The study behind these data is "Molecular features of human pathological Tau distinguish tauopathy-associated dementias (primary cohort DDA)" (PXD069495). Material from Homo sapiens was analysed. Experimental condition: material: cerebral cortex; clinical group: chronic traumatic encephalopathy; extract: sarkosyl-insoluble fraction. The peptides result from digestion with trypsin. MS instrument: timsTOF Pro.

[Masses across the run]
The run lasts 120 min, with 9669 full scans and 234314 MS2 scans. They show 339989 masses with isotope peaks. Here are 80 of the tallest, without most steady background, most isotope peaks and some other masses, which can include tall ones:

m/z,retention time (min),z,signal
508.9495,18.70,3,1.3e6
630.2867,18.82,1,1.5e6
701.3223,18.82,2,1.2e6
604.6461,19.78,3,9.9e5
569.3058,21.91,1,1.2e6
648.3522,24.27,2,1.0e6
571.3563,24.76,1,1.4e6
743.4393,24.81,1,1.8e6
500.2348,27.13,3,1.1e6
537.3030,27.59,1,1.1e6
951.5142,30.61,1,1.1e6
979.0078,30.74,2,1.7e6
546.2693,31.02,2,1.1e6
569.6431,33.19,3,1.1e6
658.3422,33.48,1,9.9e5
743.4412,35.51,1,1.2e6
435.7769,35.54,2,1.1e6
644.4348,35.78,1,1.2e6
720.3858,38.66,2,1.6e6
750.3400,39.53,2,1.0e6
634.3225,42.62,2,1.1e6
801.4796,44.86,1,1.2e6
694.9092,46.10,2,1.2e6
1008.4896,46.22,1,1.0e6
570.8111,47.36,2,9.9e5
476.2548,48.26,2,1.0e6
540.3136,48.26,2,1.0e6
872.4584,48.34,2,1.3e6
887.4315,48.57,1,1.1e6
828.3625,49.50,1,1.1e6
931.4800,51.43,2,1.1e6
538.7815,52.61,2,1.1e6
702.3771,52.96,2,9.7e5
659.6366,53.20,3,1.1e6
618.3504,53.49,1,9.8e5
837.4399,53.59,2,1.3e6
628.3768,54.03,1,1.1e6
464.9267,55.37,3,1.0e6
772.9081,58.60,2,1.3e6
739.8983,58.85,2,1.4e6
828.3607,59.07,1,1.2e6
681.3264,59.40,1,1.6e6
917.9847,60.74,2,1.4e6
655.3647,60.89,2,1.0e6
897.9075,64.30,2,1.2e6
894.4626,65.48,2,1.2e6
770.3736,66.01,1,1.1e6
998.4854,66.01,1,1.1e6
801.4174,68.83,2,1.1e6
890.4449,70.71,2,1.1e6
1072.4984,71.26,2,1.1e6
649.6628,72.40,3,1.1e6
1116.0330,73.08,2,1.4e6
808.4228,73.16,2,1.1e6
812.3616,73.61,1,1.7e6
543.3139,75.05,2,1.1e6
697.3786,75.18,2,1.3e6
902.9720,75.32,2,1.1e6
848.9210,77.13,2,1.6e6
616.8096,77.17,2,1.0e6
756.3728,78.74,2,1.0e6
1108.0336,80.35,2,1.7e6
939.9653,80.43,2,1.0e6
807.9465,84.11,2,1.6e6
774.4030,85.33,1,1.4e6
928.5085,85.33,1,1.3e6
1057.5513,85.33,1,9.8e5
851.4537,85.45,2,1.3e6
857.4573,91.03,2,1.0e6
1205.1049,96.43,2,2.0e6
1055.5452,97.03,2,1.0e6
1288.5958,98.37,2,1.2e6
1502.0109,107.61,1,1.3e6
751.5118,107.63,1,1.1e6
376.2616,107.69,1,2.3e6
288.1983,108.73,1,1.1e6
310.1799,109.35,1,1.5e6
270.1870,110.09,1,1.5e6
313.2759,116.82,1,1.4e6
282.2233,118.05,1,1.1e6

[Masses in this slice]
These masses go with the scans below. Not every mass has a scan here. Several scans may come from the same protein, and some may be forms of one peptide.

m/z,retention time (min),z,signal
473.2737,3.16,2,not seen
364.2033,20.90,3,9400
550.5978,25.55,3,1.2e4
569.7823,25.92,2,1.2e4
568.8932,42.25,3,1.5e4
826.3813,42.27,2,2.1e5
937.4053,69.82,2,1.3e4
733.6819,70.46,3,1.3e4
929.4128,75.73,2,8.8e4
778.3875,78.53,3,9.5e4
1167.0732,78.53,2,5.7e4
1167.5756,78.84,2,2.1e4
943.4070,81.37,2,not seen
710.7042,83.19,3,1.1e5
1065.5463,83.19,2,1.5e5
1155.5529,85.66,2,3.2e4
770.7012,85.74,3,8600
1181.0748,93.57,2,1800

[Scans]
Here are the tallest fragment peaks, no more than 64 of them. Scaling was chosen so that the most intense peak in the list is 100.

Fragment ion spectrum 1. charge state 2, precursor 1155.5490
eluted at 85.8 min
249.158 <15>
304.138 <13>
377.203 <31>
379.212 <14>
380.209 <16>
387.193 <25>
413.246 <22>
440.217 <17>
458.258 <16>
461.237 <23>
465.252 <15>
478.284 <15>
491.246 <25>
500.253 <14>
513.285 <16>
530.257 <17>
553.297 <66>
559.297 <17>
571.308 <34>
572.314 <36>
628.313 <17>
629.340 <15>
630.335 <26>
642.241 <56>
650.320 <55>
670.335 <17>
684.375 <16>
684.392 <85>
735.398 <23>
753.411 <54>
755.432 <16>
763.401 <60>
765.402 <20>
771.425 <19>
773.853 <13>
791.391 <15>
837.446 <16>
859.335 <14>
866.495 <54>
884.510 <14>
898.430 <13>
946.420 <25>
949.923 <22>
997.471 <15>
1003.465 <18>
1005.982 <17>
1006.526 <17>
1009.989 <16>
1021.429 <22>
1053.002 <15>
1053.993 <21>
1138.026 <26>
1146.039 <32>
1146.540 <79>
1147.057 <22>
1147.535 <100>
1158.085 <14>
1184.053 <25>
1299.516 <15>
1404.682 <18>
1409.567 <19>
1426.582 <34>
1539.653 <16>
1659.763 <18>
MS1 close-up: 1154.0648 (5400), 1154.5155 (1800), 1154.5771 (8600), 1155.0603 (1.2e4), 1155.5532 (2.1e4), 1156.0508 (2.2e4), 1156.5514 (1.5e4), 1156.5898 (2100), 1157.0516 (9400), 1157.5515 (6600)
Sequence: DALLSALSIQNYHLEC[+47.9847]NETK (strong, 90%)
Interpreted peaks:
249.158 <15> = ?
304.138 <13> = ?
377.203 <31> = y3
379.212 <14> = ?
380.209 <16> = ?
387.193 <25> = ?
413.246 <22> = ?
440.217 <17> = ?
458.258 <16> = ?
461.237 <23> = ?
465.252 <15> = ?
478.284 <15> = ?
491.246 <25> = y4
500.253 <14> = ?
513.285 <16> = ?
530.257 <17> = ?
553.297 <66> = b6-H2O
559.297 <17> = ?
571.308 <34> = b6
572.314 <36> = ?
628.313 <17> = ?
629.340 <15> = ?
630.335 <26> = ?
642.241 <56> = y5
650.320 <55> = ?
670.335 <17> = ?
684.375 <16> = ?
684.392 <85> = b7
735.398 <23> = ?
753.411 <54> = b8-H2O
755.432 <16> = ?
763.401 <60> = ?
765.402 <20> = ?
771.425 <19> = b8
773.853 <13> = ?
791.391 <15> = ?
837.446 <16> = ?
859.335 <14> = ?
866.495 <54> = b9-H2O
884.510 <14> = b9
898.430 <13> = ?
946.420 <25> = ?
949.923 <22> = ?
997.471 <15> = y17-NH3 2+
1003.465 <18> = ?
1005.982 <17> = y17 2+
1006.526 <17> = ?
1009.989 <16> = ?
1021.429 <22> = y8
1053.002 <15> = ?
1053.993 <21> = y18-NH3 2+
1138.026 <26> = ?
1146.039 <32> = ?
1146.540 <79> = precursor-H2O 2+
1147.057 <22> = ?
1147.535 <100> = ?
1158.085 <14> = ?
1184.053 <25> = ?
1299.516 <15> = ?
1404.682 <18> = ?
1409.567 <19> = y11-NH3
1426.582 <34> = y11
1539.653 <16> = ?
1659.763 <18> = ?

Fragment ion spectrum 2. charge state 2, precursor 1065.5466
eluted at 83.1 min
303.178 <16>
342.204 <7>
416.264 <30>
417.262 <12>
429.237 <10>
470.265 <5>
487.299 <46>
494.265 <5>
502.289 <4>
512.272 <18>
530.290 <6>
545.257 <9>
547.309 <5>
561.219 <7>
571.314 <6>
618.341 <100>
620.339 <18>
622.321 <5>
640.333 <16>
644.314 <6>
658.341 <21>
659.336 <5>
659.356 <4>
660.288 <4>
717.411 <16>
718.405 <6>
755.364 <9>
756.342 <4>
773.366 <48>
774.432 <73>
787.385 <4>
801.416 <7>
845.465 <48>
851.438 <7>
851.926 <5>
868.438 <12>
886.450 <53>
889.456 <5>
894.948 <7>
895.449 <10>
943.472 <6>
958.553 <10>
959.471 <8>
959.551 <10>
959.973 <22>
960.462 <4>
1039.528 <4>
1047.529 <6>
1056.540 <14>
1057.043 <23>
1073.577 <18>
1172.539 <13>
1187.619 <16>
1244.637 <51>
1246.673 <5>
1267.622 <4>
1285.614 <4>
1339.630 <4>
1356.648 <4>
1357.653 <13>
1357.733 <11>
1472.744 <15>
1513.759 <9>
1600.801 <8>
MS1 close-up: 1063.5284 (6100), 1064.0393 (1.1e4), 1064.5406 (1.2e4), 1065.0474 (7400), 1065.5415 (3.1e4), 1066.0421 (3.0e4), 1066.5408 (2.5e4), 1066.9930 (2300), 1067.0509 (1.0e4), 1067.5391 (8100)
Sequence: VIESTQDLGNDLAGVMALQR (very strong, 99%)
Interpreted peaks:
303.178 <16> = y2
342.204 <7> = b3
416.264 <30> = y3
417.262 <12> = ?
429.237 <10> = b4
470.265 <5> = y4-NH3
487.299 <46> = y4
494.265 <5> = ?
502.289 <4> = a5
512.272 <18> = b5-H2O
530.290 <6> = b5
545.257 <9> = ?
547.309 <5> = ?
561.219 <7> = ?
571.314 <6> = ?
618.341 <100> = y5
620.339 <18> = ?
622.321 <5> = ?
640.333 <16> = b6-H2O
644.314 <6> = ?
658.341 <21> = b6
659.336 <5> = ?
659.356 <4> = ?
660.288 <4> = ?
717.411 <16> = y6
718.405 <6> = ?
755.364 <9> = b7-H2O
756.342 <4> = b7-NH3
773.366 <48> = b7
774.432 <73> = y7
787.385 <4> = ?
801.416 <7> = ?
845.465 <48> = y8
851.438 <7> = y16 2+
851.926 <5> = ?
868.438 <12> = b8-H2O
886.450 <53> = b8
889.456 <5> = ?
894.948 <7> = y17 2+
895.449 <10> = y17 2+ iso1
943.472 <6> = b9
958.553 <10> = y9
959.471 <8> = y18 2+
959.551 <10> = y9 iso1
959.973 <22> = ?
960.462 <4> = ?
1039.528 <4> = ?
1047.529 <6> = ?
1056.540 <14> = precursor-H2O 2+
1057.043 <23> = precursor-NH3 2+
1073.577 <18> = y10
1172.539 <13> = b11
1187.619 <16> = y11
1244.637 <51> = y12
1246.673 <5> = ?
1267.622 <4> = b12-H2O
1285.614 <4> = b12
1339.630 <4> = b13-NH3
1356.648 <4> = b13
1357.653 <13> = ?
1357.733 <11> = y13
1472.744 <15> = y14
1513.759 <9> = ?
1600.801 <8> = y15

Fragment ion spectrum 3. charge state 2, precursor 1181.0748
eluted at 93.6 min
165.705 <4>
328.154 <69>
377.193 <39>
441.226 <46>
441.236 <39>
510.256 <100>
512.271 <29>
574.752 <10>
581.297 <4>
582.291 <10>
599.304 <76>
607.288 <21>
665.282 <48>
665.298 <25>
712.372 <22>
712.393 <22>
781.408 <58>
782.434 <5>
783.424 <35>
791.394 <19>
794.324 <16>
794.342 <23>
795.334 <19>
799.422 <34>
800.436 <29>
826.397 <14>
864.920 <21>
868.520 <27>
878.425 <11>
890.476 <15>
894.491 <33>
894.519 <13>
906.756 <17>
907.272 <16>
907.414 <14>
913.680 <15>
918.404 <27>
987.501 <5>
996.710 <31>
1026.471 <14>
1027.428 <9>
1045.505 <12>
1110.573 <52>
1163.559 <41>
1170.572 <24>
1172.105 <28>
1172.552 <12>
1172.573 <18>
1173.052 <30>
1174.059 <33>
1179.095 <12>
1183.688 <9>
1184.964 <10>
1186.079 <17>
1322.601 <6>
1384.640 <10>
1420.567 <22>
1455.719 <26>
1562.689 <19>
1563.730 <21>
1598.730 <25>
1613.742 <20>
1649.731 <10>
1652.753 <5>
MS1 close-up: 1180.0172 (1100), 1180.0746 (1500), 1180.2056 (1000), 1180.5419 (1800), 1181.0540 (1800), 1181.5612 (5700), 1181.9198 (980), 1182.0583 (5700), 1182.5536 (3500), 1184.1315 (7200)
Sequence: [+27.9949]-DALLSALSIQNYHLEC[+71.0371]NETK (weak, 40%)
Interpreted peaks:
165.705 <4> = ?
328.154 <69> = b3
377.193 <39> = ?
441.226 <46> = ?
441.236 <39> = b4
510.256 <100> = b5-H2O
512.271 <29> = ?
574.752 <10> = ?
581.297 <4> = b6-H2O
582.291 <10> = ?
599.304 <76> = b6
607.288 <21> = ?
665.282 <48> = ?
665.298 <25> = y5
712.372 <22> = ?
712.393 <22> = b7
781.408 <58> = b8-H2O
782.434 <5> = ?
783.424 <35> = ?
791.394 <19> = ?
794.324 <16> = ?
794.342 <23> = y6
795.334 <19> = ?
799.422 <34> = b8
800.436 <29> = ?
826.397 <14> = ?
864.920 <21> = ?
868.520 <27> = ?
878.425 <11> = ?
890.476 <15> = ?
894.491 <33> = b9-H2O
894.519 <13> = ?
906.756 <17> = ?
907.272 <16> = ?
907.414 <14> = y7
913.680 <15> = ?
918.404 <27> = ?
987.501 <5> = ?
996.710 <31> = ?
1026.471 <14> = y8-H2O
1027.428 <9> = ?
1045.505 <12> = ?
1110.573 <52> = ?
1163.559 <41> = ?
1170.572 <24> = ?
1172.105 <28> = ?
1172.552 <12> = precursor-NH3 2+
1172.573 <18> = ?
1173.052 <30> = precursor-NH3 2+ iso1
1174.059 <33> = ?
1179.095 <12> = ?
1183.688 <9> = ?
1184.964 <10> = ?
1186.079 <17> = ?
1322.601 <6> = ?
1384.640 <10> = ?
1420.567 <22> = ?
1455.719 <26> = ?
1562.689 <19> = ?
1563.730 <21> = ?
1598.730 <25> = ?
1613.742 <20> = ?
1649.731 <10> = y13
1652.753 <5> = ?

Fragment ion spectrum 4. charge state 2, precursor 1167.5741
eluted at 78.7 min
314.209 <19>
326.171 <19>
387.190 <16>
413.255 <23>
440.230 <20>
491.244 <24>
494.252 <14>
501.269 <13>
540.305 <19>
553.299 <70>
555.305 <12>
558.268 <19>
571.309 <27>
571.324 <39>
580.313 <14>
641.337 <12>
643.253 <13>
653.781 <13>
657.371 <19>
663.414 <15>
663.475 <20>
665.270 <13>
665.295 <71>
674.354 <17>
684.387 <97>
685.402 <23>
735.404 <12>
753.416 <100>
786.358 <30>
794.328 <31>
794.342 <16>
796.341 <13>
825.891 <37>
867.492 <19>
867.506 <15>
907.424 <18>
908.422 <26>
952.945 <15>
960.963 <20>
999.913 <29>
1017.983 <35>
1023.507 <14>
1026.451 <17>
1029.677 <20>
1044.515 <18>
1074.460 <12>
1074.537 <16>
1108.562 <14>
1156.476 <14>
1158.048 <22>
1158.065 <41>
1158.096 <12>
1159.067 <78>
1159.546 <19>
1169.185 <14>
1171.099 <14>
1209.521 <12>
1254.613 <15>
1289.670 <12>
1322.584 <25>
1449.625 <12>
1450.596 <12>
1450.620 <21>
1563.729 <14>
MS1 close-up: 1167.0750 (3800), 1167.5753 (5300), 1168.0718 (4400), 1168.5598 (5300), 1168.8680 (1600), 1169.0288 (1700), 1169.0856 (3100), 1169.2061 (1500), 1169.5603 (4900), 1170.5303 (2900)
Compared with scan 1, this peptide measures about 24.05 Da heavier. The peaks in common include scan 1's b6, b7 and y4. Shifted by that mass: that scan's y11 to 1450.620.
Sequence: DALLSALSIQN[+0.9840]YHLEC[+71.0371]NETK (strong, 85%)
Interpreted peaks:
314.209 <19> = internal LLS
326.171 <19> = ?
387.190 <16> = ?
413.255 <23> = ?
440.230 <20> = ?
491.244 <24> = y4
494.252 <14> = ?
501.269 <13> = ?
540.305 <19> = ?
553.299 <70> = b6-H2O
555.305 <12> = ?
558.268 <19> = ?
571.309 <27> = b6
571.324 <39> = ?
580.313 <14> = ?
641.337 <12> = ?
643.253 <13> = ?
653.781 <13> = ?
657.371 <19> = ?
663.414 <15> = ?
663.475 <20> = ?
665.270 <13> = ?
665.295 <71> = y5
674.354 <17> = ?
684.387 <97> = b7
685.402 <23> = ?
735.404 <12> = ?
753.416 <100> = b8-H2O
786.358 <30> = ?
794.328 <31> = y6
794.342 <16> = ?
796.341 <13> = ?
825.891 <37> = y13 2+
867.492 <19> = ?
867.506 <15> = ?
907.424 <18> = y7
908.422 <26> = ?
952.945 <15> = y16-NH3 2+
960.963 <20> = ?
999.913 <29> = ?
1017.983 <35> = y17 2+
1023.507 <14> = ?
1026.451 <17> = y8-H2O
1029.677 <20> = ?
1044.515 <18> = ?
1074.460 <12> = ?
1074.537 <16> = y18 2+
1108.562 <14> = ?
1156.476 <14> = ?
1158.048 <22> = ?
1158.065 <41> = ?
1158.096 <12> = ?
1159.067 <78> = precursor-NH3 2+
1159.546 <19> = ?
1169.185 <14> = ?
1171.099 <14> = ?
1209.521 <12> = ?
1254.613 <15> = ?
1289.670 <12> = ?
1322.584 <25> = y10
1449.625 <12> = ?
1450.596 <12> = ?
1450.620 <21> = y11
1563.729 <14> = y12

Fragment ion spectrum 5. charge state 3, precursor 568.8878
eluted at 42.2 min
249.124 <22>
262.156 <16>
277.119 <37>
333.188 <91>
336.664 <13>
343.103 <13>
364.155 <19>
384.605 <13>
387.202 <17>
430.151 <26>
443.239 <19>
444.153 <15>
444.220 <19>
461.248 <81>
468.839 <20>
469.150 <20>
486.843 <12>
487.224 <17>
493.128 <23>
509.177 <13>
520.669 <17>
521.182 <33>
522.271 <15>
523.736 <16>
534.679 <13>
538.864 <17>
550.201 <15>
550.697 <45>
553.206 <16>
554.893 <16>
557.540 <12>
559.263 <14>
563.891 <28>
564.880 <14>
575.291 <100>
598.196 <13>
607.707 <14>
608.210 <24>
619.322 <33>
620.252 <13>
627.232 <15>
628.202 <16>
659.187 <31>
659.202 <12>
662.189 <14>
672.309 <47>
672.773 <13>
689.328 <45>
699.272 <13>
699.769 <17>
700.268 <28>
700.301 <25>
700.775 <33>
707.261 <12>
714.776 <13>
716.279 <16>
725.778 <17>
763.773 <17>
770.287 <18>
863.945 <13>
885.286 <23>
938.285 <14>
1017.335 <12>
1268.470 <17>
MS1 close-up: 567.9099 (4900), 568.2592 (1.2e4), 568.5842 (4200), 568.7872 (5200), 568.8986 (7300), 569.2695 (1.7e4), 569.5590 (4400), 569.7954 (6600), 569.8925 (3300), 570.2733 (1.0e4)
Sequence: FESLEPEMNNQASR plus an iron(III) ion in place of three protons (+52.911 Da), site not determined (strong, 90%)
Interpreted peaks:
249.124 <22> = a2
262.156 <16> = y2
277.119 <37> = b2
333.188 <91> = y3
336.664 <13> = ?
343.103 <13> = ?
364.155 <19> = b3
384.605 <13> = ?
387.202 <17> = ?
430.151 <26> = ?
443.239 <19> = y4-H2O
444.153 <15> = ?
444.220 <19> = y4-NH3
461.248 <81> = y4
468.839 <20> = ?
469.150 <20> = ?
486.843 <12> = ?
487.224 <17> = ?
493.128 <23> = ?
509.177 <13> = ?
520.669 <17> = ?
521.182 <33> = ?
522.271 <15> = ?
523.736 <16> = y9 2+
534.679 <13> = ?
538.864 <17> = ?
550.201 <15> = ?
550.697 <45> = ?
553.206 <16> = ?
554.893 <16> = ?
557.540 <12> = ?
559.263 <14> = ?
563.891 <28> = ?
564.880 <14> = ?
575.291 <100> = y5
598.196 <13> = ?
607.707 <14> = ?
608.210 <24> = ?
619.322 <33> = ?
620.252 <13> = ?
627.232 <15> = ?
628.202 <16> = ?
659.187 <31> = b5
659.202 <12> = ?
662.189 <14> = ?
672.309 <47> = y6-NH3
672.773 <13> = ?
689.328 <45> = y6
699.272 <13> = ?
699.769 <17> = ?
700.268 <28> = ?
700.301 <25> = ?
700.775 <33> = ?
707.261 <12> = ?
714.776 <13> = y12 2+
716.279 <16> = ?
725.778 <17> = ?
763.773 <17> = ?
770.287 <18> = y13-H2O 2+
863.945 <13> = ?
885.286 <23> = b7
938.285 <14> = ?
1017.335 <12> = ?
1268.470 <17> = ?

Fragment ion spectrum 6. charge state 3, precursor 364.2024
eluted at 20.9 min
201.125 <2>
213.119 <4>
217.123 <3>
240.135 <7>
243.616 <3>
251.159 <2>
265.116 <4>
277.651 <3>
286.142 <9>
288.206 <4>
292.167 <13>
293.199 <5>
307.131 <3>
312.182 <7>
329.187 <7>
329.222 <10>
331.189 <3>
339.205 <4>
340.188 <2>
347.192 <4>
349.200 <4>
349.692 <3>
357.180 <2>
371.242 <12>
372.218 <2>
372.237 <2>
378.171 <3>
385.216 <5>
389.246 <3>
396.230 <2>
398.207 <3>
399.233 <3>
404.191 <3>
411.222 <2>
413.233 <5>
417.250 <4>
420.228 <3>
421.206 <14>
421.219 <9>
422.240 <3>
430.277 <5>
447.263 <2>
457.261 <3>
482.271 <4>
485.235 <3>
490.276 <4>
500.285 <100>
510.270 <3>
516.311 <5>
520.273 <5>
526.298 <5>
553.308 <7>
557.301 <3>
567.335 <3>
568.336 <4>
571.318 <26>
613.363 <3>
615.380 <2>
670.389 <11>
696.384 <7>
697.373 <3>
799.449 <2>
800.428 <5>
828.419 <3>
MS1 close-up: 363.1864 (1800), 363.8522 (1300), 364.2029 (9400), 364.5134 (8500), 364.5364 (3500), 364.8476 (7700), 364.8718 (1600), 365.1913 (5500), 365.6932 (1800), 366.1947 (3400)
Sequence: YKEVAELT[-18.0106]R (weak, 45%) / YKEVAE[-18.0106]LTR (weak, 40%)
Too few site-determining ions to place the modification firmly.
Interpreted peaks, taking the likeliest candidate:
201.125 <2> = ?
213.119 <4> = ?
217.123 <3> = ?
240.135 <7> = ?
243.616 <3> = ?
251.159 <2> = ?
265.116 <4> = ?
277.651 <3> = y5-NH3 2+
286.142 <9> = ?
288.206 <4> = ?
292.167 <13> = b2
293.199 <5> = ?
307.131 <3> = ?
312.182 <7> = ?
329.187 <7> = ?
329.222 <10> = ?
331.189 <3> = ?
339.205 <4> = ?
340.188 <2> = ?
347.192 <4> = ?
349.200 <4> = ?
349.692 <3> = ?
357.180 <2> = ?
371.242 <12> = y3
372.218 <2> = ?
372.237 <2> = ?
378.171 <3> = ?
385.216 <5> = ?
389.246 <3> = ?
396.230 <2> = ?
398.207 <3> = ?
399.233 <3> = ?
404.191 <3> = ?
411.222 <2> = ?
413.233 <5> = ?
417.250 <4> = ?
420.228 <3> = ?
421.206 <14> = b3
421.219 <9> = ?
422.240 <3> = ?
430.277 <5> = ?
447.263 <2> = ?
457.261 <3> = ?
482.271 <4> = y4-H2O
485.235 <3> = ?
490.276 <4> = ?
500.285 <100> = y4
510.270 <3> = ?
516.311 <5> = ?
520.273 <5> = b4
526.298 <5> = ?
553.308 <7> = y5-H2O
557.301 <3> = ?
567.335 <3> = ?
568.336 <4> = ?
571.318 <26> = y5
613.363 <3> = ?
615.380 <2> = ?
670.389 <11> = y6
696.384 <7> = ?
697.373 <3> = ?
799.449 <2> = ?
800.428 <5> = ?
828.419 <3> = ?

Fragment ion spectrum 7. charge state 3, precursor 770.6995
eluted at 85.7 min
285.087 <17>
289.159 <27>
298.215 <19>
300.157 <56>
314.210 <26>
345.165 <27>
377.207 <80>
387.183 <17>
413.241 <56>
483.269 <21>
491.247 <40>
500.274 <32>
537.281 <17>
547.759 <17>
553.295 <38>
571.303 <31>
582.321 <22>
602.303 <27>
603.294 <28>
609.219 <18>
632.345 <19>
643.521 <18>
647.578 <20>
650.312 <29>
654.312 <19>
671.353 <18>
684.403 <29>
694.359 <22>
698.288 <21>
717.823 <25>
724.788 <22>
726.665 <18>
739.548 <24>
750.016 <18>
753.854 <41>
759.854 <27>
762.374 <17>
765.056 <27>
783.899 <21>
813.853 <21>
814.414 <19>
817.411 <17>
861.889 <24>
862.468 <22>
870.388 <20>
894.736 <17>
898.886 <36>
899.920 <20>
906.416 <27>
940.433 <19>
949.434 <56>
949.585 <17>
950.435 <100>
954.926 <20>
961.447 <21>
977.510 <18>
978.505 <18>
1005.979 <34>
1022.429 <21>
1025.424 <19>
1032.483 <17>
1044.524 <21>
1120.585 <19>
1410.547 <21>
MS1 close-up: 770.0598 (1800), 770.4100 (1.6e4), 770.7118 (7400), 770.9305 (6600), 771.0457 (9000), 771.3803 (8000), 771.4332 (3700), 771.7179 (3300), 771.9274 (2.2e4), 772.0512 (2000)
Sequence: DALLSALSIQNYHLEC[+47.9847]NETK (very weak, 30%)
Interpreted peaks:
285.087 <17> = ?
289.159 <27> = ?
298.215 <19> = internal ALL
300.157 <56> = b3
314.210 <26> = internal LLS
345.165 <27> = ?
377.207 <80> = y3
387.183 <17> = ?
413.241 <56> = b4
483.269 <21> = ?
491.247 <40> = y4
500.274 <32> = b5
537.281 <17> = ?
547.759 <17> = ?
553.295 <38> = b6-H2O
571.303 <31> = b6
582.321 <22> = ?
602.303 <27> = ?
603.294 <28> = ?
609.219 <18> = ?
632.345 <19> = ?
643.521 <18> = ?
647.578 <20> = ?
650.312 <29> = ?
654.312 <19> = ?
671.353 <18> = ?
684.403 <29> = b7
694.359 <22> = ?
698.288 <21> = ?
717.823 <25> = ?
724.788 <22> = ?
726.665 <18> = ?
739.548 <24> = ?
750.016 <18> = ?
753.854 <41> = ?
759.854 <27> = ?
762.374 <17> = ?
765.056 <27> = ?
783.899 <21> = ?
813.853 <21> = y13 2+
814.414 <19> = ?
817.411 <17> = ?
861.889 <24> = y14-NH3 2+
862.468 <22> = ?
870.388 <20> = y14 2+
894.736 <17> = ?
898.886 <36> = ?
899.920 <20> = ?
906.416 <27> = ?
940.433 <19> = y16-H2O 2+
949.434 <56> = y16 2+
949.585 <17> = ?
950.435 <100> = ?
954.926 <20> = ?
961.447 <21> = ?
977.510 <18> = ?
978.505 <18> = ?
1005.979 <34> = y17 2+
1022.429 <21> = ?
1025.424 <19> = ?
1032.483 <17> = ?
1044.524 <21> = ?
1120.585 <19> = ?
1410.547 <21> = ?

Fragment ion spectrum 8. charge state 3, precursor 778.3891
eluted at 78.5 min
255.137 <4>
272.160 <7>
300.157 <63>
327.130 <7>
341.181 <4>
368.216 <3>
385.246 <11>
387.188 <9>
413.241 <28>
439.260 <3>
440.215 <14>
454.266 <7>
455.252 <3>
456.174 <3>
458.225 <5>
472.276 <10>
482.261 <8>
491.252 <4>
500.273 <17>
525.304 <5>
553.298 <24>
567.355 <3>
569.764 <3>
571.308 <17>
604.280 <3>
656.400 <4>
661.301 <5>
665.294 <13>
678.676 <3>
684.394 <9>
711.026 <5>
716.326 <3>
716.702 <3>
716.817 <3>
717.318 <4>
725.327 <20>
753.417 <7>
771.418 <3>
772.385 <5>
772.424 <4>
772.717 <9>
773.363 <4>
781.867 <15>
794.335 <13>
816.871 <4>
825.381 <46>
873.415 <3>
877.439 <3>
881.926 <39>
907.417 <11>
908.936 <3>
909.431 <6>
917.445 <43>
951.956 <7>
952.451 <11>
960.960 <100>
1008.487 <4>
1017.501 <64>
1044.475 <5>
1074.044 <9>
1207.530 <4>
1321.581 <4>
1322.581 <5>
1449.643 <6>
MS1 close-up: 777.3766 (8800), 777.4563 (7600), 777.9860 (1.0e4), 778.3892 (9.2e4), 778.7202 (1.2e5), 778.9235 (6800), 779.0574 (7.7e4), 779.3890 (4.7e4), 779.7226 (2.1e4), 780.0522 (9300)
Compared with scan 4, this peptide measures about 0.99 Da lighter. Shared peaks include scan 4's b6, b7, y4, y5, y6 and y7. Moved by the same mass, divided by the ion's charge: scan 4's y10 to 1321.581, y11 to 1449.643, y13 2+ to 825.381, y17 2+ to 1017.501, y18 2+ to 1074.044.
Sequence: DALLSALSIQNYHLEC[+71.0371]NETK (very strong, 99%)
Interpreted peaks:
255.137 <4> = ?
272.160 <7> = a3
300.157 <63> = b3
327.130 <7> = ?
341.181 <4> = ?
368.216 <3> = ?
385.246 <11> = a4
387.188 <9> = ?
413.241 <28> = b4
439.260 <3> = ?
440.215 <14> = ?
454.266 <7> = ?
455.252 <3> = ?
456.174 <3> = ?
458.225 <5> = ?
472.276 <10> = a5
482.261 <8> = b5-H2O
491.252 <4> = y4
500.273 <17> = b5
525.304 <5> = ?
553.298 <24> = b6-H2O
567.355 <3> = ?
569.764 <3> = ?
571.308 <17> = b6
604.280 <3> = y9 2+
656.400 <4> = a7
661.301 <5> = y10 2+
665.294 <13> = y5
678.676 <3> = ?
684.394 <9> = b7
711.026 <5> = ?
716.326 <3> = y11-H2O 2+
716.702 <3> = ?
716.817 <3> = y11-NH3 2+
717.318 <4> = y11-NH3 2+ iso1
725.327 <20> = y11 2+
753.417 <7> = b8-H2O
771.418 <3> = b8
772.385 <5> = precursor-H2O 3+
772.424 <4> = ?
772.717 <9> = precursor-NH3 3+
773.363 <4> = y12-NH3 2+
781.867 <15> = y12 2+
794.335 <13> = y6
816.871 <4> = y13-NH3 2+
825.381 <46> = y13 2+
873.415 <3> = y14-NH3 2+
877.439 <3> = ?
881.926 <39> = y14 2+
907.417 <11> = y7
908.936 <3> = y15-NH3 2+
909.431 <6> = y15-NH3 2+ iso1
917.445 <43> = y15 2+
951.956 <7> = y16-H2O 2+
952.451 <11> = y16-NH3 2+
960.960 <100> = y16 2+
1008.487 <4> = y17-H2O 2+
1017.501 <64> = y17 2+
1044.475 <5> = y8
1074.044 <9> = y18 2+
1207.530 <4> = y9
1321.581 <4> = y10
1322.581 <5> = y10 iso1
1449.643 <6> = y11

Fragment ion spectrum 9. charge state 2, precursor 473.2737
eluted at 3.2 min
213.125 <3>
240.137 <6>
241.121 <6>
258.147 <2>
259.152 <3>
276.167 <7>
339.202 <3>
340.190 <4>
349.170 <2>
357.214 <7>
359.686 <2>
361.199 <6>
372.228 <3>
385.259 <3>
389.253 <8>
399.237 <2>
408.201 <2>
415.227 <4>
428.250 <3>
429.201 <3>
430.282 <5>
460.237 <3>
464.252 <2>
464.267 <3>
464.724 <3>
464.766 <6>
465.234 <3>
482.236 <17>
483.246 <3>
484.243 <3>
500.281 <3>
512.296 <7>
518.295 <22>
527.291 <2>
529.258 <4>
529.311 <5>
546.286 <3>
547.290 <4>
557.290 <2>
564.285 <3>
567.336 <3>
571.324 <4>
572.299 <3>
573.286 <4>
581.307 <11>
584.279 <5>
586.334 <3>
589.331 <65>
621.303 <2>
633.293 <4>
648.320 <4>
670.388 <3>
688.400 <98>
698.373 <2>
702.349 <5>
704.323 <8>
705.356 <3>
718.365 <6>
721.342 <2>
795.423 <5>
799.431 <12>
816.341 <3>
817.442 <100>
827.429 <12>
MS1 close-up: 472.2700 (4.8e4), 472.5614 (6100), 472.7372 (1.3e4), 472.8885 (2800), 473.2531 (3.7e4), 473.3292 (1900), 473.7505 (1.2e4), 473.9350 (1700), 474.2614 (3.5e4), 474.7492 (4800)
Sequence: KEVAELTR (very strong, 99%)
Interpreted peaks:
213.125 <3> = ?
240.137 <6> = b2-H2O
241.121 <6> = b2-NH3
258.147 <2> = b2
259.152 <3> = ?
276.167 <7> = y2
339.202 <3> = b3-H2O
340.190 <4> = b3-NH3
349.170 <2> = ?
357.214 <7> = b3
359.686 <2> = ?
361.199 <6> = ?
372.228 <3> = y3-NH3
385.259 <3> = ?
389.253 <8> = y3
399.237 <2> = ?
408.201 <2> = ?
415.227 <4> = ?
428.250 <3> = b4
429.201 <3> = internal EVAE
430.282 <5> = ?
460.237 <3> = ?
464.252 <2> = ?
464.267 <3> = precursor-H2O 2+
464.724 <3> = ?
464.766 <6> = precursor-NH3 2+
465.234 <3> = ?
482.236 <17> = ?
483.246 <3> = ?
484.243 <3> = ?
500.281 <3> = y4-H2O
512.296 <7> = ?
518.295 <22> = y4
527.291 <2> = ?
529.258 <4> = ?
529.311 <5> = ?
546.286 <3> = ?
547.290 <4> = ?
557.290 <2> = b5
564.285 <3> = ?
567.336 <3> = ?
571.324 <4> = y5-H2O
572.299 <3> = y5-NH3
573.286 <4> = ?
581.307 <11> = ?
584.279 <5> = ?
586.334 <3> = ?
589.331 <65> = y5
621.303 <2> = ?
633.293 <4> = ?
648.320 <4> = ?
670.388 <3> = b6
688.400 <98> = y6
698.373 <2> = ?
702.349 <5> = ?
704.323 <8> = ?
705.356 <3> = ?
718.365 <6> = ?
721.342 <2> = ?
795.423 <5> = ?
799.431 <12> = y7-H2O
816.341 <3> = ?
817.442 <100> = y7
827.429 <12> = ?

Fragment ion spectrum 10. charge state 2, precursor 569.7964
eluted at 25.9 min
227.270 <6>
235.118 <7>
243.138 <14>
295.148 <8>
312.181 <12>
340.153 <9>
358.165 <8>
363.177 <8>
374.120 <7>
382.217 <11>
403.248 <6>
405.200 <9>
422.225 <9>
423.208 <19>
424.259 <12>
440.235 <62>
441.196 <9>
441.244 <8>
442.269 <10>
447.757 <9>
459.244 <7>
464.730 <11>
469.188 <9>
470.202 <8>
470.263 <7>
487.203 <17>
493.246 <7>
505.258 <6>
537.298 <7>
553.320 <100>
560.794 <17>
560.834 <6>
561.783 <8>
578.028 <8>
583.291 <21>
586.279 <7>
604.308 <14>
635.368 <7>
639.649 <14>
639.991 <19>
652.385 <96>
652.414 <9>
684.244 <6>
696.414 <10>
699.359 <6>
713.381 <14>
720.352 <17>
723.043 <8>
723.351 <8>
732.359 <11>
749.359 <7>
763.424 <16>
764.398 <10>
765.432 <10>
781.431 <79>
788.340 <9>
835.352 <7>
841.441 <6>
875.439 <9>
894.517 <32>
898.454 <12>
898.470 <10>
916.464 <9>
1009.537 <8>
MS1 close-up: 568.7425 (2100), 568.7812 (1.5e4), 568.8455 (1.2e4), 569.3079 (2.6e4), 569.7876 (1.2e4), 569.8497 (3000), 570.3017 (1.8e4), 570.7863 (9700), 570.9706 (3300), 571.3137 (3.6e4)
Sequence: EDLEVIQHR (very strong, 99%)
Interpreted peaks:
227.270 <6> = ?
235.118 <7> = ?
243.138 <14> = ?
295.148 <8> = y2-NH3
312.181 <12> = y2
340.153 <9> = b3-H2O
358.165 <8> = b3
363.177 <8> = ?
374.120 <7> = ?
382.217 <11> = y6-H2O 2+
403.248 <6> = ?
405.200 <9> = ?
422.225 <9> = y3-H2O
423.208 <19> = y3-NH3
424.259 <12> = ?
440.235 <62> = y3
441.196 <9> = ?
441.244 <8> = ?
442.269 <10> = ?
447.757 <9> = y7 2+
459.244 <7> = ?
464.730 <11> = ?
469.188 <9> = b4-H2O
470.202 <8> = ?
470.263 <7> = internal EVIQ
487.203 <17> = b4
493.246 <7> = ?
505.258 <6> = ?
537.298 <7> = ?
553.320 <100> = y4
560.794 <17> = precursor-H2O 2+
560.834 <6> = ?
561.783 <8> = ?
578.028 <8> = ?
583.291 <21> = ?
586.279 <7> = b5
604.308 <14> = ?
635.368 <7> = y5-NH3
639.649 <14> = ?
639.991 <19> = ?
652.385 <96> = y5
652.414 <9> = ?
684.244 <6> = ?
696.414 <10> = ?
699.359 <6> = b6
713.381 <14> = ?
720.352 <17> = ?
723.043 <8> = ?
723.351 <8> = ?
732.359 <11> = ?
749.359 <7> = ?
763.424 <16> = y6-H2O
764.398 <10> = y6-NH3
765.432 <10> = ?
781.431 <79> = y6
788.340 <9> = ?
835.352 <7> = ?
841.441 <6> = ?
875.439 <9> = ?
894.517 <32> = y7
898.454 <12> = ?
898.470 <10> = ?
916.464 <9> = ?
1009.537 <8> = y8

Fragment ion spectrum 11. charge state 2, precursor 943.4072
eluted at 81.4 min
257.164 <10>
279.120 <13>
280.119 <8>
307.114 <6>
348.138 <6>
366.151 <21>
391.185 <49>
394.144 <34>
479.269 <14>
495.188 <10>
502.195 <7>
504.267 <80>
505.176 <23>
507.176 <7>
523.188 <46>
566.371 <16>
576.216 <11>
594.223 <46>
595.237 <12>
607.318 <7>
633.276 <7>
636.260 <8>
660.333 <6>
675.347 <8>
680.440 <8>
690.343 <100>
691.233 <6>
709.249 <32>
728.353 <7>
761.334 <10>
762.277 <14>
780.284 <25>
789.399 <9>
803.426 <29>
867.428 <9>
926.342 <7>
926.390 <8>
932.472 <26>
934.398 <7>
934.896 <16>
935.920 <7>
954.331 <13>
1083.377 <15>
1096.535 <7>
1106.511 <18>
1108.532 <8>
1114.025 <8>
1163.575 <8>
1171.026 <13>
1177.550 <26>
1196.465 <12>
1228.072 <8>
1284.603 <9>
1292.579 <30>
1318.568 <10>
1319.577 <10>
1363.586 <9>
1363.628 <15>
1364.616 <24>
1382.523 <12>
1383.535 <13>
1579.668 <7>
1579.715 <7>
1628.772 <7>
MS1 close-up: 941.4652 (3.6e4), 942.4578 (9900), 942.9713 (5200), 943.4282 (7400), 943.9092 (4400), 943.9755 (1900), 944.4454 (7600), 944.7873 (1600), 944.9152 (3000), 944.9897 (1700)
Sequence: [+27.9949]-MFSEADAC[+71.0371]ELWIDEK (strong, 85%)
Interpreted peaks:
257.164 <10> = ?
279.120 <13> = a2
280.119 <8> = ?
307.114 <6> = b2
348.138 <6> = ?
366.151 <21> = a3
391.185 <49> = y3
394.144 <34> = b3
479.269 <14> = ?
495.188 <10> = a4
502.195 <7> = ?
504.267 <80> = y4
505.176 <23> = b4-H2O
507.176 <7> = ?
523.188 <46> = b4
566.371 <16> = ?
576.216 <11> = b5-H2O
594.223 <46> = b5
595.237 <12> = ?
607.318 <7> = ?
633.276 <7> = ?
636.260 <8> = ?
660.333 <6> = ?
675.347 <8> = ?
680.440 <8> = ?
690.343 <100> = y5
691.233 <6> = b6-H2O
709.249 <32> = b6
728.353 <7> = ?
761.334 <10> = ?
762.277 <14> = b7-H2O
780.284 <25> = b7
789.399 <9> = ?
803.426 <29> = y6
867.428 <9> = ?
926.342 <7> = a8
926.390 <8> = ?
932.472 <26> = y7
934.398 <7> = precursor-H2O 2+
934.896 <16> = precursor-NH3 2+
935.920 <7> = ?
954.331 <13> = b8
1083.377 <15> = b9
1096.535 <7> = ?
1106.511 <18> = y8
1108.532 <8> = ?
1114.025 <8> = ?
1163.575 <8> = ?
1171.026 <13> = ?
1177.550 <26> = y9
1196.465 <12> = b10
1228.072 <8> = ?
1284.603 <9> = ?
1292.579 <30> = y10
1318.568 <10> = ?
1319.577 <10> = ?
1363.586 <9> = ?
1363.628 <15> = y11
1364.616 <24> = ?
1382.523 <12> = b11
1383.535 <13> = b11 iso1
1579.668 <7> = ?
1579.715 <7> = y13
1628.772 <7> = ?

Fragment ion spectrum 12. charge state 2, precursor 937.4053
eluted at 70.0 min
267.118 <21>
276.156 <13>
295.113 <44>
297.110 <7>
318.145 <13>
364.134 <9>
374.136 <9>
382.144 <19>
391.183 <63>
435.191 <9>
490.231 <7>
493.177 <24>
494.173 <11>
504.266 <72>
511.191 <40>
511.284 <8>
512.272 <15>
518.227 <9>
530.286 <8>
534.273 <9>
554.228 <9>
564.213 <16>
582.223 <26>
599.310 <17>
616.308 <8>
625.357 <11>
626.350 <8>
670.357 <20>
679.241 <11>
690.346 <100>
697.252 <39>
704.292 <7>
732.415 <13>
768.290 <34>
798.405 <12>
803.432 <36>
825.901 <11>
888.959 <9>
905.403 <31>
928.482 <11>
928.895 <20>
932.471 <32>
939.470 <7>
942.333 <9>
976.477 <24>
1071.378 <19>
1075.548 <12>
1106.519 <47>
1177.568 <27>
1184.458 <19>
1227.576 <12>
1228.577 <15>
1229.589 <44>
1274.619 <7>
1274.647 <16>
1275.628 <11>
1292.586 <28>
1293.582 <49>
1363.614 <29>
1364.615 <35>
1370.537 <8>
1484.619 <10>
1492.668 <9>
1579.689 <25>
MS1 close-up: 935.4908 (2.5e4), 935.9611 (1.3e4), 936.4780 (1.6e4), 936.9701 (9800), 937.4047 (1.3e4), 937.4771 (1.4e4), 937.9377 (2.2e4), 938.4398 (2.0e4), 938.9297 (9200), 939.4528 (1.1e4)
Against scan 11, this peptide measures about 12.00 Da lighter. Shared peaks include that scan's y5, y6, y7, y8, y9, y10, y11 and y13. Shifted by that mass: that scan's b2 to 295.113, b3 to 382.144, b4 to 511.191, b5 to 582.223, b6 to 697.252.
Sequence: M[+15.9949]FSEADAC[+71.0371]ELWIDEK (very strong, 99%)
Interpreted peaks:
267.118 <21> = a2
276.156 <13> = y2
295.113 <44> = b2
297.110 <7> = ?
318.145 <13> = b3-CH4SO
364.134 <9> = b3-H2O
374.136 <9> = ?
382.144 <19> = b3
391.183 <63> = y3
435.191 <9> = internal FSEA
490.231 <7> = ?
493.177 <24> = b4-H2O
494.173 <11> = ?
504.266 <72> = y4
511.191 <40> = b4
511.284 <8> = ?
512.272 <15> = ?
518.227 <9> = b5-CH4SO
530.286 <8> = ?
534.273 <9> = ?
554.228 <9> = a5
564.213 <16> = b5-H2O
582.223 <26> = b5
599.310 <17> = ?
616.308 <8> = ?
625.357 <11> = ?
626.350 <8> = ?
670.357 <20> = ?
679.241 <11> = b6-H2O
690.346 <100> = y5
697.252 <39> = b6
704.292 <7> = b7-CH4SO
732.415 <13> = ?
768.290 <34> = b7
798.405 <12> = ?
803.432 <36> = y6
825.901 <11> = ?
888.959 <9> = ?
905.403 <31> = precursor-CH4SO 2+
928.482 <11> = ?
928.895 <20> = precursor-NH3 2+
932.471 <32> = y7
939.470 <7> = ?
942.333 <9> = b8
976.477 <24> = ?
1071.378 <19> = b9
1075.548 <12> = ?
1106.519 <47> = y8
1177.568 <27> = y9
1184.458 <19> = b10
1227.576 <12> = ?
1228.577 <15> = ?
1229.589 <44> = ?
1274.619 <7> = ?
1274.647 <16> = ?
1275.628 <11> = ?
1292.586 <28> = y10
1293.582 <49> = ?
1363.614 <29> = y11
1364.615 <35> = y11 iso1
1370.537 <8> = b11
1484.619 <10> = ?
1492.668 <9> = y12
1579.689 <25> = y13
Probably co-isolated: LQQTQAQVDEVVDIMR (2+, m/z 936.96): y4 534.273, b6 670.357, y8 976.477, y9 1075.548, y11 1274.647

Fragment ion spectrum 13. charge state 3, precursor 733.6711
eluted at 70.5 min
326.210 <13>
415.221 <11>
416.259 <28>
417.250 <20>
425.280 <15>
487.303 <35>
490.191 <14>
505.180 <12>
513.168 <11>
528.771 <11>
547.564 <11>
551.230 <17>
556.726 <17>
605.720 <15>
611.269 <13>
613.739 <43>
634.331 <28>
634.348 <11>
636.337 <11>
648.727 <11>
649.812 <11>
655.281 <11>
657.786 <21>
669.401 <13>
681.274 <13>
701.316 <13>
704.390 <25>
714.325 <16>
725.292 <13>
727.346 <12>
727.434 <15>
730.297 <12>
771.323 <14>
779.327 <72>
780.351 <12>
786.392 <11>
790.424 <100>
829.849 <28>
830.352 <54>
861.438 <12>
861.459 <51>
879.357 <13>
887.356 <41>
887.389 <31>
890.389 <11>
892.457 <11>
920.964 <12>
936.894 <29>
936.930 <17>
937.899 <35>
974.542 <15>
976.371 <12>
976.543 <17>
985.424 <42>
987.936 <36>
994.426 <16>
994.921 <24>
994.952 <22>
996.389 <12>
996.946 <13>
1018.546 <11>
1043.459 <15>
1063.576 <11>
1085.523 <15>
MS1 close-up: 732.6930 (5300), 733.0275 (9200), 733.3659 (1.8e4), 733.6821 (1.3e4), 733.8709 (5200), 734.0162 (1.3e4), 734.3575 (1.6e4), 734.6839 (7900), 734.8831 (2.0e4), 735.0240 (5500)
Sequence: VIESTQDLGNDLAGVM[+15.9949]ALQR with an iron(III) ion in place of three protons (+52.911 Da); the site is not settled (weak, 40%)
Interpreted peaks:
326.210 <13> = ?
415.221 <11> = ?
416.259 <28> = y3
417.250 <20> = ?
425.280 <15> = ?
487.303 <35> = y4
490.191 <14> = ?
505.180 <12> = ?
513.168 <11> = ?
528.771 <11> = ?
547.564 <11> = ?
551.230 <17> = ?
556.726 <17> = ?
605.720 <15> = ?
611.269 <13> = ?
613.739 <43> = ?
634.331 <28> = y5
634.348 <11> = ?
636.337 <11> = ?
648.727 <11> = ?
649.812 <11> = ?
655.281 <11> = ?
657.786 <21> = ?
669.401 <13> = y6-CH4SO
681.274 <13> = ?
701.316 <13> = ?
704.390 <25> = ?
714.325 <16> = ?
725.292 <13> = ?
727.346 <12> = ?
727.434 <15> = ?
730.297 <12> = ?
771.323 <14> = y14 2+
779.327 <72> = ?
780.351 <12> = ?
786.392 <11> = ?
790.424 <100> = y7
829.849 <28> = ?
830.352 <54> = ?
861.438 <12> = ?
861.459 <51> = y8
879.357 <13> = ?
887.356 <41> = ?
887.389 <31> = ?
890.389 <11> = ?
892.457 <11> = ?
920.964 <12> = ?
936.894 <29> = ?
936.930 <17> = ?
937.899 <35> = ?
974.542 <15> = y9
976.371 <12> = ?
976.543 <17> = ?
985.424 <42> = ?
987.936 <36> = ?
994.426 <16> = ?
994.921 <24> = ?
994.952 <22> = ?
996.389 <12> = ?
996.946 <13> = ?
1018.546 <11> = ?
1043.459 <15> = ?
1063.576 <11> = ?
1085.523 <15> = ?

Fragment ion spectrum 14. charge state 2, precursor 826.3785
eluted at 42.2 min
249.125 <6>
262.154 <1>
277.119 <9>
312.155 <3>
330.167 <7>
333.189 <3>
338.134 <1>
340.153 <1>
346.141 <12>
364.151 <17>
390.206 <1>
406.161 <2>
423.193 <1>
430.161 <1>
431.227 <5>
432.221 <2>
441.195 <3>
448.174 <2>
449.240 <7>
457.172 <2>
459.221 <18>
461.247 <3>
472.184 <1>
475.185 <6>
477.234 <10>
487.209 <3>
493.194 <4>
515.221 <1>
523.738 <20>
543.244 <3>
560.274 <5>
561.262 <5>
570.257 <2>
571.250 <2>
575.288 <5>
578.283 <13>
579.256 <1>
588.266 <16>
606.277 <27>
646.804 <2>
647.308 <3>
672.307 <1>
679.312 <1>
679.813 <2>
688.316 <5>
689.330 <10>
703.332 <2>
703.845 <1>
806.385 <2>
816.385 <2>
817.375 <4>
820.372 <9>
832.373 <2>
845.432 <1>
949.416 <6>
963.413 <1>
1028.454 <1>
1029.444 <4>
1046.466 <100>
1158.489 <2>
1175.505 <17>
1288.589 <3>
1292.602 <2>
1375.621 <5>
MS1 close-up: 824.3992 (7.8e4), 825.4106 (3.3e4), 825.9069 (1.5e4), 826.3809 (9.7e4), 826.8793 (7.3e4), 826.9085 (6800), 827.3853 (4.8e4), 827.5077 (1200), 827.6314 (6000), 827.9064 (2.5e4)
Relative to scan 5, the neutral mass is about 52.90 Da lighter. Recurring here: scan 5's b2, b3, y2, y3, y4, y5, y6 and y9 2+. Moved by the same mass, divided by the ion's charge: that scan's b5 to 606.277, b7 to 832.373, y12 2+ to 688.316.
Sequence: FESLEPEMNNQASR (very strong, 99%)
Interpreted peaks:
249.125 <6> = a2
262.154 <1> = y2
277.119 <9> = b2
312.155 <3> = internal ESL-H2O
330.167 <7> = internal ESL
333.189 <3> = y3
338.134 <1> = ?
340.153 <1> = ?
346.141 <12> = b3-H2O
364.151 <17> = b3
390.206 <1> = ?
406.161 <2> = ?
423.193 <1> = ?
430.161 <1> = ?
431.227 <5> = ?
432.221 <2> = ?
441.195 <3> = ?
448.174 <2> = ?
449.240 <7> = a4
457.172 <2> = ?
459.221 <18> = b4-H2O
461.247 <3> = y4
472.184 <1> = internal PEMN
475.185 <6> = ?
477.234 <10> = b4
487.209 <3> = ?
493.194 <4> = ?
515.221 <1> = y9-NH3 2+
523.738 <20> = y9 2+
543.244 <3> = ?
560.274 <5> = ?
561.262 <5> = ?
570.257 <2> = ?
571.250 <2> = ?
575.288 <5> = y5
578.283 <13> = a5
579.256 <1> = y10-H2O 2+
588.266 <16> = y10 2+
606.277 <27> = b5
646.804 <2> = ?
647.308 <3> = ?
672.307 <1> = y6-NH3
679.312 <1> = y12-H2O 2+
679.813 <2> = y12-NH3 2+
688.316 <5> = y12 2+
689.330 <10> = y6
703.332 <2> = b6
703.845 <1> = ?
806.385 <2> = ?
816.385 <2> = ?
817.375 <4> = precursor-H2O 2+
820.372 <9> = y7
832.373 <2> = b7
845.432 <1> = ?
949.416 <6> = y8
963.413 <1> = b8
1028.454 <1> = y9-H2O
1029.444 <4> = y9-NH3
1046.466 <100> = y9
1158.489 <2> = y10-NH3
1175.505 <17> = y10
1288.589 <3> = y11
1292.602 <2> = ?
1375.621 <5> = y12

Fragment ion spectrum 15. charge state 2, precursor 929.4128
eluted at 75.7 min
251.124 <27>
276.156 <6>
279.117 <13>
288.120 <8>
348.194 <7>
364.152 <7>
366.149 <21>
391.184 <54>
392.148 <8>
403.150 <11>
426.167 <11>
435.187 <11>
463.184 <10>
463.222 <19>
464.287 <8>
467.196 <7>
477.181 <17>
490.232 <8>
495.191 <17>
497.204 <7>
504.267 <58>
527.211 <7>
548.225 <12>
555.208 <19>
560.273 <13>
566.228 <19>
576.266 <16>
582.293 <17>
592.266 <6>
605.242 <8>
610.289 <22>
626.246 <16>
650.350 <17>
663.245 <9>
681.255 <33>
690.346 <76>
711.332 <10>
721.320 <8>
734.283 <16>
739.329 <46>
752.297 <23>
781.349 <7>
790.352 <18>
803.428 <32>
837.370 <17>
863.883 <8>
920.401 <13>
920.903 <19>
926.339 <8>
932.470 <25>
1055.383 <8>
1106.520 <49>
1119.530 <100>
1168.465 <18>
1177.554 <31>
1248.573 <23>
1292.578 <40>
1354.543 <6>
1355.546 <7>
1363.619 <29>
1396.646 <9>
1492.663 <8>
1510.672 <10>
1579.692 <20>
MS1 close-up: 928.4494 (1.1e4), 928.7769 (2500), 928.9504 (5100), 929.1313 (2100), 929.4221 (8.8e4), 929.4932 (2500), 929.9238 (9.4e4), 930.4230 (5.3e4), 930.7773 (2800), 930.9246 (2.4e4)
Relative to scan 12, the neutral mass is about 15.99 Da lighter. Shared peaks include scan 12's y6, y7, y8, y9, y10, y11, y12 and y13. Shifted by that mass: scan 12's b3 to 366.149, b5 to 566.228, b6 to 681.255, b7 to 752.297, b8 to 926.339.
Sequence: MFSEADAC[+71.0371]ELWIDEK (very strong, 99%)
Interpreted peaks:
251.124 <27> = a2
276.156 <6> = y2
279.117 <13> = b2
288.120 <8> = internal SEA
348.194 <7> = ?
364.152 <7> = internal FSE
366.149 <21> = b3
391.184 <54> = y3
392.148 <8> = ?
403.150 <11> = ?
426.167 <11> = ?
435.187 <11> = internal FSEA
463.184 <10> = ?
463.222 <19> = ?
464.287 <8> = ?
467.196 <7> = a4
477.181 <17> = b4-H2O
490.232 <8> = ?
495.191 <17> = b4
497.204 <7> = ?
504.267 <58> = y4
527.211 <7> = ?
548.225 <12> = ?
555.208 <19> = ?
560.273 <13> = ?
566.228 <19> = b5
576.266 <16> = ?
582.293 <17> = ?
592.266 <6> = ?
605.242 <8> = ?
610.289 <22> = ?
626.246 <16> = ?
650.350 <17> = ?
663.245 <9> = b6-H2O
681.255 <33> = b6
690.346 <76> = y5
711.332 <10> = ?
721.320 <8> = ?
734.283 <16> = b7-H2O
739.329 <46> = ?
752.297 <23> = b7
781.349 <7> = y13-H2O 2+
790.352 <18> = y13 2+
803.428 <32> = y6
837.370 <17> = ?
863.883 <8> = y14 2+
920.401 <13> = precursor-H2O 2+
920.903 <19> = precursor-H2O 2+ iso1
926.339 <8> = b8
932.470 <25> = y7
1055.383 <8> = b9
1106.520 <49> = y8
1119.530 <100> = ?
1168.465 <18> = b10
1177.554 <31> = y9
1248.573 <23> = ?
1292.578 <40> = y10
1354.543 <6> = b11
1355.546 <7> = b11 iso1
1363.619 <29> = y11
1396.646 <9> = ?
1492.663 <8> = y12
1510.672 <10> = ?
1579.692 <20> = y13
Probably co-isolated: ALYDFEPENEGELGFK (2+, m/z 929.43): b3 348.194, b4 463.222, y4 464.287, b5 610.289, y6 650.350, b6 739.329, y10 1119.530, y11 1248.573, y13 1510.672

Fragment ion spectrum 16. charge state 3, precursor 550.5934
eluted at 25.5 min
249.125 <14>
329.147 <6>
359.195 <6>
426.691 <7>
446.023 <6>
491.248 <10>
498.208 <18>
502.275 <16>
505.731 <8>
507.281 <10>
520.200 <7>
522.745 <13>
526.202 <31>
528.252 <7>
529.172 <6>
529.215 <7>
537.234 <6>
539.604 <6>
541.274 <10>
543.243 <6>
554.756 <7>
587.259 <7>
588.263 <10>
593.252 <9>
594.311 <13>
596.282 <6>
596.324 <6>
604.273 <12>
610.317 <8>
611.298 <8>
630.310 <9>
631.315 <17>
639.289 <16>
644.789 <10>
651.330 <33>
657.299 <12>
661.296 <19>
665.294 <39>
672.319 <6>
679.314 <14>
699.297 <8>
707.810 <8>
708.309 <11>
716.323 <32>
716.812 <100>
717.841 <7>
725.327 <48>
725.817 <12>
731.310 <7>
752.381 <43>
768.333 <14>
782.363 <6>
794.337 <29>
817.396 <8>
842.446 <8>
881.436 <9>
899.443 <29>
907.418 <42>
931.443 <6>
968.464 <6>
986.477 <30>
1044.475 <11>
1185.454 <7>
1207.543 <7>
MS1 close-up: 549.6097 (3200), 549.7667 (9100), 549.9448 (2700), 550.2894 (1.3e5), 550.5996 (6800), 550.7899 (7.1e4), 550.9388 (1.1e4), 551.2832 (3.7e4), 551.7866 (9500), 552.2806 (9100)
Against scan 8, this peptide measures about 683.39 Da lighter. Shared peaks include scan 8's y5, y6, y7, y8, y9, y9 2+, y10 2+ and y11 2+.
Sequence: SIQNYHLEC[+71.0371]NETK (very strong, 99%)
Interpreted peaks:
249.125 <14> = ?
329.147 <6> = ?
359.195 <6> = y3-H2O
426.691 <7> = ?
446.023 <6> = ?
491.248 <10> = y4
498.208 <18> = ?
502.275 <16> = ?
505.731 <8> = ?
507.281 <10> = ?
520.200 <7> = ?
522.745 <13> = y8 2+
526.202 <31> = ?
528.252 <7> = ?
529.172 <6> = ?
529.215 <7> = ?
537.234 <6> = ?
539.604 <6> = ?
541.274 <10> = ?
543.243 <6> = ?
554.756 <7> = ?
587.259 <7> = ?
588.263 <10> = ?
593.252 <9> = ?
594.311 <13> = ?
596.282 <6> = ?
596.324 <6> = ?
604.273 <12> = y9 2+
610.317 <8> = ?
611.298 <8> = ?
630.310 <9> = ?
631.315 <17> = ?
639.289 <16> = ?
644.789 <10> = ?
651.330 <33> = ?
657.299 <12> = ?
661.296 <19> = y10 2+
665.294 <39> = y5
672.319 <6> = ?
679.314 <14> = ?
699.297 <8> = ?
707.810 <8> = ?
708.309 <11> = ?
716.323 <32> = y11-H2O 2+
716.812 <100> = y11-NH3 2+
717.841 <7> = ?
725.327 <48> = y11 2+
725.817 <12> = ?
731.310 <7> = ?
752.381 <43> = ?
768.333 <14> = ?
782.363 <6> = ?
794.337 <29> = y6
817.396 <8> = ?
842.446 <8> = ?
881.436 <9> = ?
899.443 <29> = ?
907.418 <42> = y7
931.443 <6> = ?
968.464 <6> = ?
986.477 <30> = ?
1044.475 <11> = y8
1185.454 <7> = ?
1207.543 <7> = y9

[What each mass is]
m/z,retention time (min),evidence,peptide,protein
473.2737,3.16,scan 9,KEVAELTR,SPTBN1
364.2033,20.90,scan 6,YKEVAELT[-18.0106]R (site uncertain),SPTBN1
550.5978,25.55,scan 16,SIQNYHLEC[+71.0371]NETK,SPTBN1
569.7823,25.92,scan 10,EDLEVIQHR,SPTBN1
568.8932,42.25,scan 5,"FESLEPEMNNQASR and an iron(III) ion in place of three protons (+52.911 Da), position not fixed by the fragments",SPTBN1
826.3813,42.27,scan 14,FESLEPEMNNQASR,SPTBN1
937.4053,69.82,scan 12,M[+15.9949]FSEADAC[+71.0371]ELWIDEK,SPTBN1
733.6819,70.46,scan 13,VIESTQDLGNDLAGVM[+15.9949]ALQR with an iron(III) ion in place of three protons (+52.911 Da); the site is not settled (only a guess),"SPTBN1, if the peptide is right"
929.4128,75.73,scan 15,MFSEADAC[+71.0371]ELWIDEK,SPTBN1
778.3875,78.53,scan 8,DALLSALSIQNYHLEC[+71.0371]NETK,SPTBN1
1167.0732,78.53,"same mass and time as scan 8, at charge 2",DALLSALSIQNYHLEC[+71.0371]NETK,SPTBN1
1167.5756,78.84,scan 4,DALLSALSIQN[+0.9840]YHLEC[+71.0371]NETK,SPTBN1
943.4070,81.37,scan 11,[+27.9949]-MFSEADAC[+71.0371]ELWIDEK,SPTBN1
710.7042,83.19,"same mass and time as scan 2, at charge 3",VIESTQDLGNDLAGVMALQR,SPTBN1
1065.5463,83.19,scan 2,VIESTQDLGNDLAGVMALQR,SPTBN1
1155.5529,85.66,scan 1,DALLSALSIQNYHLEC[+47.9847]NETK,SPTBN1
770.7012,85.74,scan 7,DALLSALSIQNYHLEC[+47.9847]NETK (only a guess),"SPTBN1, if the peptide is right"
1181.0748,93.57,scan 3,[+27.9949]-DALLSALSIQNYHLEC[+71.0371]NETK (only a guess),"SPTBN1, if the peptide is right"

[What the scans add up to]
- Scans 1, 2, 4, 5, 6, 8, 9, 10, 11, 12, 14, 15 and 16: 8 peptides of Spectrin beta chain, non-erythrocytic 1 (SPTBN1, Q01082). These scans cover residues 831-839, 854-868, 882-904, 949-968 and 977-996 of its 2364 residues. Scans 3, 7 and 13 may belong here too.